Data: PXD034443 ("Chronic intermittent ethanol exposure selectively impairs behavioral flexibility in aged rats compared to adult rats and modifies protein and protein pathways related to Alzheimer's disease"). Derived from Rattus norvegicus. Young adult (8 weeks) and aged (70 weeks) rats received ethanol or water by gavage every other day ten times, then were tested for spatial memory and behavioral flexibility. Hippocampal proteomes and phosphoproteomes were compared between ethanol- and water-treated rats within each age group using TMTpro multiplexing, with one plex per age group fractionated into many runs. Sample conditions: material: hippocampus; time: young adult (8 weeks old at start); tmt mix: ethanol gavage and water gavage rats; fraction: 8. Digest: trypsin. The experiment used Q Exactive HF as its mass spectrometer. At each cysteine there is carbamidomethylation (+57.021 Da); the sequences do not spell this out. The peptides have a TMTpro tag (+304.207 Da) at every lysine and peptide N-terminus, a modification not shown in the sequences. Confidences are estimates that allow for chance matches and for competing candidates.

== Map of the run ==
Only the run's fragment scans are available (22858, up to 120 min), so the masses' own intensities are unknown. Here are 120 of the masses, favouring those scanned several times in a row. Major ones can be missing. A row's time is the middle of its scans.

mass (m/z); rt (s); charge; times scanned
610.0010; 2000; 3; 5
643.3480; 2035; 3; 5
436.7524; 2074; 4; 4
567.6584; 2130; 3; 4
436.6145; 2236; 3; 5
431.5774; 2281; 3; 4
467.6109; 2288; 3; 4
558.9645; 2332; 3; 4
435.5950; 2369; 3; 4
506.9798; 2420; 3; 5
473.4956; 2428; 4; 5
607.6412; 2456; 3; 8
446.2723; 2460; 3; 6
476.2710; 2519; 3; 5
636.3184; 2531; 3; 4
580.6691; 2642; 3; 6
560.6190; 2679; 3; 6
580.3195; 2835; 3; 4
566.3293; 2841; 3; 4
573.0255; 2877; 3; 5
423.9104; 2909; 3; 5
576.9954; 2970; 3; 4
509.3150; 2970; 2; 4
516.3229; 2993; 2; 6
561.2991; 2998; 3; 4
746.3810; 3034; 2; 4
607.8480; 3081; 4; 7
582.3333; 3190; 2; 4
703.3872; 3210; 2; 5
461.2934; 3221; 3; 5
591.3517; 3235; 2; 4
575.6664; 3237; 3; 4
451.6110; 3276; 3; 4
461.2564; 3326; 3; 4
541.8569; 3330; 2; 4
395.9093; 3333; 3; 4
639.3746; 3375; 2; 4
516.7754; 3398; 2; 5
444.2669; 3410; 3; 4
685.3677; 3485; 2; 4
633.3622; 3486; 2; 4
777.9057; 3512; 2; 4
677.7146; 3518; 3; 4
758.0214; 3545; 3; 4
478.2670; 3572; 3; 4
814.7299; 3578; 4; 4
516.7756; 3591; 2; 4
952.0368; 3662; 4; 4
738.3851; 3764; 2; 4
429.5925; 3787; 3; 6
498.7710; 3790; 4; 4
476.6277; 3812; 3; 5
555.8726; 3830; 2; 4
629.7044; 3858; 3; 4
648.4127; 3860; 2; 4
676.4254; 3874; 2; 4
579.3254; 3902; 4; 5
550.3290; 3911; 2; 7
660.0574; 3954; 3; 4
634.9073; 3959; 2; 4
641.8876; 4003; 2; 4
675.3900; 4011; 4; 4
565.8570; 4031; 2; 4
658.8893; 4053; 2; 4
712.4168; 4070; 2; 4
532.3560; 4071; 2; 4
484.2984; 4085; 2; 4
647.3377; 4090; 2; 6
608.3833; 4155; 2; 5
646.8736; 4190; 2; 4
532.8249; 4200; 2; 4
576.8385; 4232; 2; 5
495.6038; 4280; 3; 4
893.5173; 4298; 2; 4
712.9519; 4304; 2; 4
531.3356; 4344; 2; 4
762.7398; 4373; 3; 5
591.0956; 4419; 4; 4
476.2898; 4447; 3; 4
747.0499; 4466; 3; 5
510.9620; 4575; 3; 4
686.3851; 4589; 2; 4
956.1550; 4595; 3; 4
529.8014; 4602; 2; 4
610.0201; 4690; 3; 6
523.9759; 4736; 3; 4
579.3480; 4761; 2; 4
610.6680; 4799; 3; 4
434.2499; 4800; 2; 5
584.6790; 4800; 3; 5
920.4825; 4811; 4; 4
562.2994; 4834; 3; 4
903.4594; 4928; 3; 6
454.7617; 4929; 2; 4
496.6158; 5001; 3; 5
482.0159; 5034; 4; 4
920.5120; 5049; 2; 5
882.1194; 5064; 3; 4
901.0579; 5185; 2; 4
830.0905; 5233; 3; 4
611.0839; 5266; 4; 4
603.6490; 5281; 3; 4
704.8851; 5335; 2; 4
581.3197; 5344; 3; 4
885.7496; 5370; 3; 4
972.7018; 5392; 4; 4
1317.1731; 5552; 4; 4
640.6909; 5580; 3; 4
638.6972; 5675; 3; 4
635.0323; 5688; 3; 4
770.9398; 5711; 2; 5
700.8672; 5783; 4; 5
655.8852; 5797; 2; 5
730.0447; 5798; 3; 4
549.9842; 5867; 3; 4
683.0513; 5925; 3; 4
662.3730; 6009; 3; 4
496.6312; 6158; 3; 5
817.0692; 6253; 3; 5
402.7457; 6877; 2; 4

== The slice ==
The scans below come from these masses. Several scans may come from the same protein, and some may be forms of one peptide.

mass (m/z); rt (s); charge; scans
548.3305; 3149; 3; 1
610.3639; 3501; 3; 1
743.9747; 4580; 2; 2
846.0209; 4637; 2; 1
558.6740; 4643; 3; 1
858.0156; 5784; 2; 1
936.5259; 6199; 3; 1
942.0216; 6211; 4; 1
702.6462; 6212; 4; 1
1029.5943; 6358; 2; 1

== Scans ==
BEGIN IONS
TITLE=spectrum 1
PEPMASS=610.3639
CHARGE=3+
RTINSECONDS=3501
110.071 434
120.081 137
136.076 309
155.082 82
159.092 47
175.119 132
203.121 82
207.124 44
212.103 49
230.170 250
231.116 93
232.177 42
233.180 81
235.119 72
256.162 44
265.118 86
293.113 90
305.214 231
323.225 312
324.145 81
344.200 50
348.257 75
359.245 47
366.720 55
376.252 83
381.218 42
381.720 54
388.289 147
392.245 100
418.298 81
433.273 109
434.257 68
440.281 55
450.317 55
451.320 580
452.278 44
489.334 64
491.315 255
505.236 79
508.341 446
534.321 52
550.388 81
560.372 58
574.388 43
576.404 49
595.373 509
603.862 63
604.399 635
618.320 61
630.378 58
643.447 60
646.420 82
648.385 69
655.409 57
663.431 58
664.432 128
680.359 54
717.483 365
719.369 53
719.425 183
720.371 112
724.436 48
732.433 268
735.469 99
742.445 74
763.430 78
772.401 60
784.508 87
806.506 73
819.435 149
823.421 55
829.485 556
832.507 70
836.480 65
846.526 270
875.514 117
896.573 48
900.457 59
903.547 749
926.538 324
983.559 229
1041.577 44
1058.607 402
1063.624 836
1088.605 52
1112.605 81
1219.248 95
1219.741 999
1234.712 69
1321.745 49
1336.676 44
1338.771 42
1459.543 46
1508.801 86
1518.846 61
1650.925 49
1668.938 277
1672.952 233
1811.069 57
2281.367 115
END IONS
Ions assigned: 110.071 [immonium H]; 155.082 [int GP]; 207.124 [int PH-CO]; 235.119 [int PH]; 305.214 [tag ion]; 366.720 [y4++]; 392.245 [b1+]; 451.320 [y1+]; 491.315 [b2+]; 508.341 [y2+]; 576.404 [a3+]; 595.373 [y3+]; 604.399 [b3+]; 717.483 [b4+]; 719.425 [y11++]; 732.433 [y4+]; 829.485 [y5+]; 846.526 [b5+]; 903.547 [b6+]; 926.538 [y6+]; 983.559 [y7+]; 1112.605 [y8+]; 1234.712 [b9+]; 1321.745 [b10+]; 1338.771 [y10+]
Best candidate: SVLLEGPPHSGK
Estimated probability: 0.99

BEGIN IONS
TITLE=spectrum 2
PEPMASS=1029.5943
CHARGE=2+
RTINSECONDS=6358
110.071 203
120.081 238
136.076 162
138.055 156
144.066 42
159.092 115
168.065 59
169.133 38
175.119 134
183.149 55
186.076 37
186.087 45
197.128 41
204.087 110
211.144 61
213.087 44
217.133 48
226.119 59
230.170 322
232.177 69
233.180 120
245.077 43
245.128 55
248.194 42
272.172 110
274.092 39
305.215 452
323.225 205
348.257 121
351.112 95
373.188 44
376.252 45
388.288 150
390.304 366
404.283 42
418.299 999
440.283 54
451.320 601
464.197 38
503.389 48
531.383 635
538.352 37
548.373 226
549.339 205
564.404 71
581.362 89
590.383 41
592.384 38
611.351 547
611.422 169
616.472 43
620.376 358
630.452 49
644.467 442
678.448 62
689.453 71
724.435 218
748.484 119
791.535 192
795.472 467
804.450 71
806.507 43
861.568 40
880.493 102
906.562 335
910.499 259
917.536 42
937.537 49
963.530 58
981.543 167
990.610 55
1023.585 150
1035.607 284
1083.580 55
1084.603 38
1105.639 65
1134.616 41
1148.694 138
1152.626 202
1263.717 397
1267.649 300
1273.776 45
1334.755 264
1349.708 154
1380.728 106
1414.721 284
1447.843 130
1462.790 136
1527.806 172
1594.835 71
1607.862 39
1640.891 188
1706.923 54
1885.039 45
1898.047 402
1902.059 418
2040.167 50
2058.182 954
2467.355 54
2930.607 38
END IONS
Ions assigned: 120.081 [immonium F]; 245.077 [int DE]; 305.215 [tag ion]; 390.304 [a1+]; 418.299 [b1+]; 451.320 [y1+]; 503.389 [a2+]; 531.383 [b2+]; 611.351 [y2+]; 616.472 [a3+]; 644.467 [b3+]; 724.435 [y3+]; 791.535 [b4+]; 795.472 [y4+]; 906.562 [b5+]; 910.499 [y5+]; 1023.585 [y6+]; 1035.607 [b6+]; 1134.616 [y7-H2O+]; 1148.694 [b7+]; 1152.626 [y7+]; 1263.717 [b8+]; 1267.649 [y8+]; 1334.755 [b9+]; 1414.721 [y9+]; 1447.843 [b10+]; 1527.806 [y10+]; 1607.862 [b11+]; 1640.891 [y11+]; 2058.182 [precursor+]
Best candidate: IIIFDEIDAICK
Estimated probability: 0.99

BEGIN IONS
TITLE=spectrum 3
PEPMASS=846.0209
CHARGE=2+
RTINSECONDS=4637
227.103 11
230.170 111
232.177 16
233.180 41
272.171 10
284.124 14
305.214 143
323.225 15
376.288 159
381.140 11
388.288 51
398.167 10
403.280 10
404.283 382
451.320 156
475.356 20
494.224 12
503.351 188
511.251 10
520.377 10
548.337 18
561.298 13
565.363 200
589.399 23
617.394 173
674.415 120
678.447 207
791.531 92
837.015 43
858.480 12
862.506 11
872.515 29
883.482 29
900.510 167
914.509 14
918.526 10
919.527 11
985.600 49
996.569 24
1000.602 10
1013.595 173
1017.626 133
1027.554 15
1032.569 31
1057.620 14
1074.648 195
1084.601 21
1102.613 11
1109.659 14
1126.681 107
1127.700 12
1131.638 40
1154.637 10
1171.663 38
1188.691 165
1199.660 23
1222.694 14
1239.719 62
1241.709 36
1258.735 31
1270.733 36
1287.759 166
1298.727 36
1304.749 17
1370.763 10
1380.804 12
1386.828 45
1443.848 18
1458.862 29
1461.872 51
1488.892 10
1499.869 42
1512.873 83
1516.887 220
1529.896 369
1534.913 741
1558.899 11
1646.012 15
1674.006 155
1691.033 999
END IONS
Ions assigned: 227.103 [int PE]; 284.124 [int GPE]; 305.214 [tag ion]; 376.288 [a1+]; 398.167 [int NGPE]; 404.283 [b1+]; 451.320 [y1+]; 475.356 [a2+]; 503.351 [b2+]; 548.337 [y2-NH3+]; 565.363 [y2+]; 589.399 [a3+]; 617.394 [b3+]; 674.415 [b4+]; 678.447 [y3+]; 791.531 [y4+]; 837.015 [precursor-H2O++]; 872.515 [a6+]; 883.482 [b6-NH3+]; 900.510 [b6+]; 985.600 [a7+]; 996.569 [b7-NH3+]; 1000.602 [y6-NH3+]; 1013.595 [b7+]; 1017.626 [y6+]; 1057.620 [y7-NH3+]; 1074.648 [y7+]; 1109.659 [b8-NH3+]; 1126.681 [b8+]; 1171.663 [y8-NH3+]; 1188.691 [y8+]; 1270.733 [y9-NH3+]; 1287.759 [y9+]; 1691.033 [precursor+]
Best candidate: VVNGPEILNK
Estimated probability: 0.99

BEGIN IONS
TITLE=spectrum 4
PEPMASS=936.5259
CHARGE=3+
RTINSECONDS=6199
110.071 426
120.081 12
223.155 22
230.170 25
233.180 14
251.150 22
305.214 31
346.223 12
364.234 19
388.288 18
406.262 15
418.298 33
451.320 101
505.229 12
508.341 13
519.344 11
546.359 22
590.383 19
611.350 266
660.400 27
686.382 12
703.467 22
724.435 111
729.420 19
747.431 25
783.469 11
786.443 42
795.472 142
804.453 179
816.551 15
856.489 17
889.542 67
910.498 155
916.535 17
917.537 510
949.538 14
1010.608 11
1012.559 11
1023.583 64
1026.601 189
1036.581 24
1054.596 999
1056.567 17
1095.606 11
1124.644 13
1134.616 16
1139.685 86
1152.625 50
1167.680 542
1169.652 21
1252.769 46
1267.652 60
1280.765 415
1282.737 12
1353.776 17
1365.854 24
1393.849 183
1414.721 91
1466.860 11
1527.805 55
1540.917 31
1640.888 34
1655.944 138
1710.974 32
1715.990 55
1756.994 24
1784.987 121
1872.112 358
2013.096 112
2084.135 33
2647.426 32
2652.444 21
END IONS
Relative to scan 2, the neutral mass is about 749.38 Da heavier. Recurring here: scan 2's y4+, y5+, y6+, y7+, y8+, y9+, y10+ and y11+. Moved by the same mass: scan 2's b2+ to 1280.765 (b10+ here), b3+ to 1393.849 (b11+ here), b4+ to 1540.917 (b12+ here), b5+ to 1655.944 (b13+ here), b6+ to 1784.987 (b14+ here).
Ions assigned: 110.071 [immonium H]; 120.081 [immonium F]; 223.155 [int LH-CO]; 251.150 [int LH]; 305.214 [tag ion]; 364.234 [int LHI]; 418.298 [b1+]; 451.320 [y1+]; 505.229 [int IFDE]; 546.359 [b3+]; 611.350 [y2+]; 660.400 [b4+]; 724.435 [y3+]; 729.420 [b5-H2O+]; 747.431 [b5+]; 786.443 [b6-H2O+]; 795.472 [y4+]; 804.453 [b6+]; 889.542 [a7+]; 910.498 [y5+]; 917.537 [b7+]; 949.538 [b15++]; 1023.583 [y6+]; 1026.601 [a8+]; 1036.581 [b8-H2O+]; 1054.596 [b8+]; 1134.616 [y7-H2O+]; 1139.685 [a9+]; 1152.625 [y7+]; 1167.680 [b9+]; 1252.769 [a10+]; 1267.652 [y8+]; 1280.765 [b10+]; 1365.854 [a11+]; 1393.849 [b11+]; 1414.721 [y9+]; 1527.805 [y10+]; 1540.917 [b12+]; 1640.888 [y11+]; 1655.944 [b13+]; 1756.994 [a14+]; 1784.987 [b14+]; 2013.096 [b16+]; 2084.135 [b17+]
Best candidate: LGANSGLHIIIFDEIDAICK
Estimated probability: 0.99

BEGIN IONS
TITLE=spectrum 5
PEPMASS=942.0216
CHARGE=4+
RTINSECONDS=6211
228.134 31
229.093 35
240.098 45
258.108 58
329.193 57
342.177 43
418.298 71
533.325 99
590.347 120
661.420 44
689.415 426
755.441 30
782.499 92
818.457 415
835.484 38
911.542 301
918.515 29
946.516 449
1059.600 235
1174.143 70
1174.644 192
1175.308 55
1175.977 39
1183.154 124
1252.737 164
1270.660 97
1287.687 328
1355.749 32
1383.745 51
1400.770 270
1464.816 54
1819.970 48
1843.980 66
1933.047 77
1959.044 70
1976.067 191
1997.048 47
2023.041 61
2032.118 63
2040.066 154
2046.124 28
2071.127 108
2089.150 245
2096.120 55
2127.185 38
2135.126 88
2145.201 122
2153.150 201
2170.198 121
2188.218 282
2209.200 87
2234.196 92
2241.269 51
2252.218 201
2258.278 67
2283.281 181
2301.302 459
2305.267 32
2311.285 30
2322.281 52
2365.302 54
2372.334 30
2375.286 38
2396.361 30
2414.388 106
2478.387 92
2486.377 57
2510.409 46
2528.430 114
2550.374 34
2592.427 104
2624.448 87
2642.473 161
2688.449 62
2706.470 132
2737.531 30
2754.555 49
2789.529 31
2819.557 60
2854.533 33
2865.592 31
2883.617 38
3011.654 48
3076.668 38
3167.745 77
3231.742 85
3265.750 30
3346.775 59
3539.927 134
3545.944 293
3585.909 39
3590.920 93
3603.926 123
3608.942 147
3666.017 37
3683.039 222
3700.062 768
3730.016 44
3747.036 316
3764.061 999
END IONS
Ions assigned: 228.134 [int LN]; 229.093 [int NN]; 240.098 [int EQ-H2O]; 258.108 [int EQ]; 329.193 [y3+]; 342.177 [int LNN]; 418.298 [b1+]; 533.325 [b2+]; 590.347 [b3+]; 661.420 [a4+]; 689.415 [b4+]; 782.499 [y7+]; 818.457 [b5+]; 911.542 [y8+]; 918.515 [y16++]; 946.516 [b6+]; 1059.600 [b7+]; 1174.143 [y21-H2O++]; 1174.644 [y21-NH3++]; 1183.154 [y21++]; 1252.737 [y11+]; 1270.660 [b9-NH3+]; 1287.687 [b9+]; 1383.745 [b10-NH3+]; 1400.770 [b10+]; 1464.816 [y13+]; 1976.067 [y18-CH4SO+]; 2023.041 [y18-NH3+]; 2040.066 [y18+]; 2089.150 [y19-CH4SO+]; 2135.126 [y19-H2O+]; 2153.150 [y19+]; 2188.218 [y20-CH4SO+]; 2234.196 [y20-H2O+]; 2252.218 [y20+]; 2301.302 [y21-CH4SO+]; 2365.302 [y21+]; 2414.388 [y22-CH4SO+]; 2478.387 [y22+]; 2528.430 [y23-CH4SO+]; 2592.427 [y23+]; 2642.473 [y24-CH4SO+]; 2688.449 [y24-H2O+]; 2706.470 [y24+]; 2819.557 [y25+]; 2854.533 [b23+]; 2883.617 [y26-CH4SO+]; 3076.668 [y27+]
Best candidate: IDGVEQLNNILVIGM(ox)TNRPDLIDEALLRPGR
Estimated probability: 0.99

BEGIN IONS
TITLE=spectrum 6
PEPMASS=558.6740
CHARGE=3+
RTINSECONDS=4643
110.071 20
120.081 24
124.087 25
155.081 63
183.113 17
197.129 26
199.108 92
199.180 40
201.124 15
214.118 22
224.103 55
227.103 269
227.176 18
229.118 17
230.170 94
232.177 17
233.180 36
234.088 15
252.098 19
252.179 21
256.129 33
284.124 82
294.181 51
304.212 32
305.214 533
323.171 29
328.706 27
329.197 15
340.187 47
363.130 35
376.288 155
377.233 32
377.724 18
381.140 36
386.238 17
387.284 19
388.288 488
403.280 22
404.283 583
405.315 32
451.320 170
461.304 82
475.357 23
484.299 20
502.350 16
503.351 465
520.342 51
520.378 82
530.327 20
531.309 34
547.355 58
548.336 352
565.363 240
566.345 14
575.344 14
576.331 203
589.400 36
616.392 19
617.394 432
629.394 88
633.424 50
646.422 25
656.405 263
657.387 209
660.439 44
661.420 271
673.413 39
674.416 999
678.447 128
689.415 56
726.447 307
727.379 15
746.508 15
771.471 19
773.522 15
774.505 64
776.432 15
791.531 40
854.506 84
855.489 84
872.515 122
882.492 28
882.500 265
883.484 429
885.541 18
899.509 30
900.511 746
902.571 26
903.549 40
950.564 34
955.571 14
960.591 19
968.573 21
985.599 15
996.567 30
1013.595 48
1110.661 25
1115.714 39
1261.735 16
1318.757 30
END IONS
Compared with scan 3, this peptide measures about 17.03 Da lighter. The peaks in common include scan 3's b1+, b2+, b3+, b4+, b6+, b7+ and y1+. Shifted by that mass: scan 3's y2+ to 548.336, y3+ to 661.420, y4+ to 774.505.
Ions assigned: 155.081 [int GP]; 199.108 [int PE-CO]; 199.180 [int IL-CO]; 214.118 [int VN]; 227.103 [int PE]; 227.176 [int IL]; 284.124 [int GPE]; 305.214 [tag ion]; 340.187 [int PEI]; 376.288 [a1+]; 404.283 [b1+]; 451.320 [y1+]; 475.357 [a2+]; 503.351 [b2+]; 530.327 [y2-H2O+]; 531.309 [y2-NH3+]; 548.336 [y2+]; 589.400 [a3+]; 617.394 [b3+]; 646.422 [a4+]; 656.405 [b4-H2O+]; 657.387 [b4-NH3+]; 661.420 [y3+]; 674.416 [b4+]; 771.471 [b5+]; 774.505 [y4+]; 872.515 [a6+]; 882.500 [b6-H2O+]; 883.484 [b6-NH3+]; 885.541 [y5-H2O+]; 900.511 [b6+]; 903.549 [y5+]; 985.599 [a7+]; 996.567 [b7-NH3+]; 1013.595 [b7+]
Best candidate: VVNGPEILN(-nh3)K
Estimated probability: 0.70

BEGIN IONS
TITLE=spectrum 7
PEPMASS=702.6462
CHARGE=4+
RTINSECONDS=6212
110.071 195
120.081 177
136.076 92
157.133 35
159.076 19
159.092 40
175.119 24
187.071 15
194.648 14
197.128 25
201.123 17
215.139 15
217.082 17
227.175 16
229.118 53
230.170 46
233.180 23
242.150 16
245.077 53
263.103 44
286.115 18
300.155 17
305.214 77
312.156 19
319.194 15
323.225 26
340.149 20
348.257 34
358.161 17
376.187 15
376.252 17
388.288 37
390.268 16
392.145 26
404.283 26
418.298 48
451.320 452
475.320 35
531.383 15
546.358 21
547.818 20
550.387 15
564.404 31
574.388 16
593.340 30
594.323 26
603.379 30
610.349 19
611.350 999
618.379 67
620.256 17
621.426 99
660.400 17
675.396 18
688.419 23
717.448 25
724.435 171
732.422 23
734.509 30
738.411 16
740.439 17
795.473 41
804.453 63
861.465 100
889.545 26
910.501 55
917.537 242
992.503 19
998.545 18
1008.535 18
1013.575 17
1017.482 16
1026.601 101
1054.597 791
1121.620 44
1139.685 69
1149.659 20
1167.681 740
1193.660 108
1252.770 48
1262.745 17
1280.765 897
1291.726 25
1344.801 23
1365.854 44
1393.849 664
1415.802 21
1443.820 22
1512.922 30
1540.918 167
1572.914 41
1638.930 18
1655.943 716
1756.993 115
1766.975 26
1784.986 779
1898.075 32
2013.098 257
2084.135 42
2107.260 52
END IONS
Same neutral mass as scan 4, in a different charge state and at about the same time. The peaks in common include scan 4's b14+, b16+, b17+, y1+, y2+, y3+, y4+ and y5+.
Ions assigned: 110.071 [immonium H]; 120.081 [immonium F]; 159.076 [int DA-CO]; 187.071 [int DA]; 201.123 [int ID-CO]; 217.082 [int DE-CO]; 227.175 [int II]; 229.118 [int ID]; 245.077 [int DE]; 263.103 [int FD]; 300.155 [int IDA]; 305.214 [tag ion]; 340.149 [int DEI-H2O]; 358.161 [int DEI]; 376.187 [int IFD]; 392.145 [int FDE]; 418.298 [b1+]; 451.320 [y1+]; 475.320 [b2+]; 546.358 [b3+]; 593.340 [y2-H2O+]; 594.323 [y2-NH3+]; 611.350 [y2+]; 660.400 [b4+]; 688.419 [b11-H2O++]; 724.435 [y3+]; 795.473 [y4+]; 804.453 [b6+]; 889.545 [a7+]; 910.501 [y5+]; 917.537 [b7+]; 998.545 [b16-NH3++]; 1026.601 [a8+]; 1054.597 [b8+]; 1139.685 [a9+]; 1167.681 [b9+]; 1252.770 [a10+]; 1262.745 [b10-H2O+]; 1280.765 [b10+]; 1365.854 [a11+]; 1393.849 [b11+]; 1512.922 [a12+]; 1540.918 [b12+]; 1638.930 [b13-NH3+]; 1655.943 [b13+]; 1756.993 [a14+]; 1766.975 [b14-H2O+]; 1784.986 [b14+]; 1898.075 [b15+]; 2013.098 [b16+]; 2084.135 [b17+]
Best candidate: LGANSGLHIIIFDEIDAICK
Estimated probability: 0.99

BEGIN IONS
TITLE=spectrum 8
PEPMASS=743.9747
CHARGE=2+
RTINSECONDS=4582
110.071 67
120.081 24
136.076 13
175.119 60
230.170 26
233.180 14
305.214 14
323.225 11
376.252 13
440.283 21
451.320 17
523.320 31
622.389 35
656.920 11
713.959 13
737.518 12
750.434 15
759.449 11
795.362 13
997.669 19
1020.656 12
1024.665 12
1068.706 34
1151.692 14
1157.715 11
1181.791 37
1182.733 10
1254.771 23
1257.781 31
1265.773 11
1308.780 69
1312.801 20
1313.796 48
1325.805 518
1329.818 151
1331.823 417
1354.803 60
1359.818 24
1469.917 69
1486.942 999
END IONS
Ions assigned: 120.081 [immonium F]; 175.119 [y1+]; 305.214 [tag ion]; 656.920 [b6++]; 737.518 [b1+]; 750.434 [y6+]; 997.669 [b3+]; 1068.706 [b4+]; 1181.791 [b5+]; 1486.942 [precursor+]
Best candidate: KFLALMR
Estimated probability: 0.90

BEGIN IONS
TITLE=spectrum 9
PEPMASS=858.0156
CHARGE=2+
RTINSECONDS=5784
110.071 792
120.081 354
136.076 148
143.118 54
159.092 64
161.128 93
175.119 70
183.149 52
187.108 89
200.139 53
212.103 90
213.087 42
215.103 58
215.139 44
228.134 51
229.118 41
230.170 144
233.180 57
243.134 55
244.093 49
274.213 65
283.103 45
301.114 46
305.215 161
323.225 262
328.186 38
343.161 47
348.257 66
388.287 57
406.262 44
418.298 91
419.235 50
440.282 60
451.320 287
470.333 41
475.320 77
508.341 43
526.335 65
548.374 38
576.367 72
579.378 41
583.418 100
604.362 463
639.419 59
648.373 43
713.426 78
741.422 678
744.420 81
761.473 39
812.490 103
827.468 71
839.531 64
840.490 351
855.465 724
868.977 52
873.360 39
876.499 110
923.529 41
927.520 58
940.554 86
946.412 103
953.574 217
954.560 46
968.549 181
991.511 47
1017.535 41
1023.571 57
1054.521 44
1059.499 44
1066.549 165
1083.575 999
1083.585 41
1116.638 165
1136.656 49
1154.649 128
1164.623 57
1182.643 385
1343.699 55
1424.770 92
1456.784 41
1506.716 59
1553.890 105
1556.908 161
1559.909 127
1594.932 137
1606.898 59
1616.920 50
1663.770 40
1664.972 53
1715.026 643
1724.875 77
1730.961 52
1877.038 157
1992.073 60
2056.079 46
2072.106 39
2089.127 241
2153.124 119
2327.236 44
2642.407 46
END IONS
Ions assigned: 120.081 [immonium F]; 305.215 [tag ion]; 406.262 [b1+]; 451.320 [y1+]; 579.378 [y2+]; 761.473 [b4+]; 839.531 [y4+]; 876.499 [b5+]; 954.560 [y5+]; 1023.571 [b6+]; 1136.656 [b7+]; 1715.026 [precursor+]
Best candidate: TIEIDFLQK
Estimated probability: 0.65

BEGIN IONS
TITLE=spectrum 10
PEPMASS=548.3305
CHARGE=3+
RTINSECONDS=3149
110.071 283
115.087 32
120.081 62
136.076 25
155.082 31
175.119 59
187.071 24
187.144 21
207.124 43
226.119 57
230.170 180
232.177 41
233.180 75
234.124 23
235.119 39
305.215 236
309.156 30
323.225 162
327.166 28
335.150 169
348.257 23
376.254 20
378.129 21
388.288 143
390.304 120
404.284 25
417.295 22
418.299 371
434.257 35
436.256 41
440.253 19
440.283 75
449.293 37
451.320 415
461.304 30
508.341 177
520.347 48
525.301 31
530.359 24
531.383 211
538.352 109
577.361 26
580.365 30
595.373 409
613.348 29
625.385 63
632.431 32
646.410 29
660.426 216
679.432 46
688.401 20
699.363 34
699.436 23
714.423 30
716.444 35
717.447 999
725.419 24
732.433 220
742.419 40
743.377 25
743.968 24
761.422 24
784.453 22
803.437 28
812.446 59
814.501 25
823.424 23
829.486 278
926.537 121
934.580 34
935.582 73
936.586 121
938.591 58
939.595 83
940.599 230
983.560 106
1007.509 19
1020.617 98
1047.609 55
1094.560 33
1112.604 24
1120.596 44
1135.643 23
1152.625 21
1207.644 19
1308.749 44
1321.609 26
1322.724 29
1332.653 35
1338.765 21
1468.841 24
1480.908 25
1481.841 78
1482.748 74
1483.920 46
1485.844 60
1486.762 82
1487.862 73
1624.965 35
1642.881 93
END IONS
Against scan 1, this peptide measures about 186.10 Da lighter. The peaks in common include that scan's y1+, y2+, y3+, y4+, y5+, y6+, y7+ and y8+. Moved by the same mass: that scan's b3+ to 418.299 (b1+ here), b4+ to 531.383 (b2+ here), b5+ to 660.426 (b3+ here), b6+ to 717.447 (b4+ here), b10+ to 1135.643 (b8+ here).
Ions assigned: 110.071 [immonium H]; 155.082 [int GP]; 187.071 [int EG]; 207.124 [int PH-CO]; 235.119 [int PH]; 305.215 [tag ion]; 390.304 [a1+]; 418.299 [b1+]; 451.320 [y1+]; 508.341 [y2+]; 531.383 [b2+]; 577.361 [y3-H2O+]; 595.373 [y3+]; 613.348 [y9++]; 632.431 [a3+]; 660.426 [b3+]; 699.436 [b4-H2O+]; 714.423 [y4-H2O+]; 717.447 [b4+]; 732.433 [y4+]; 814.501 [b5+]; 829.486 [y5+]; 926.537 [y6+]; 983.560 [y7+]; 1112.604 [y8+]; 1135.643 [b8+]
Best candidate: LLEGPPHSGK
Estimated probability: 0.99

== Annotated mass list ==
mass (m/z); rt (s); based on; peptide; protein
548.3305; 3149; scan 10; LLEGPPHSGK; Nsf
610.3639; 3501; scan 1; SVLLEGPPHSGK; Nsf
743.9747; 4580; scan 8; KFLALMR; Nsf
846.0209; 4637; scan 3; VVNGPEILNK; Nsf
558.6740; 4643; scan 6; VVNGPEILN(-nh3)K (uncertain); Nsf, if the peptide is right
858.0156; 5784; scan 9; TIEIDFLQK (uncertain); Nsf, if the peptide is right
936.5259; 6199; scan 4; LGANSGLHIIIFDEIDAICK; Nsf
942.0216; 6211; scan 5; IDGVEQLNNILVIGM(ox)TNRPDLIDEALLRPGR; Nsf
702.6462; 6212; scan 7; LGANSGLHIIIFDEIDAICK; Nsf
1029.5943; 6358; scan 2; IIIFDEIDAICK; Nsf

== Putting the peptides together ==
- Scans 1, 2, 3, 4, 5, 7, 8 and 10: 7 peptides of Vesicle-fusing ATPase (Nsf, Q9QUL6). These scans cover residues 284-293, 316-335, 358-388, 538-549 and 728-734 of its 744 residues. Scans 6 and 9 may belong here too.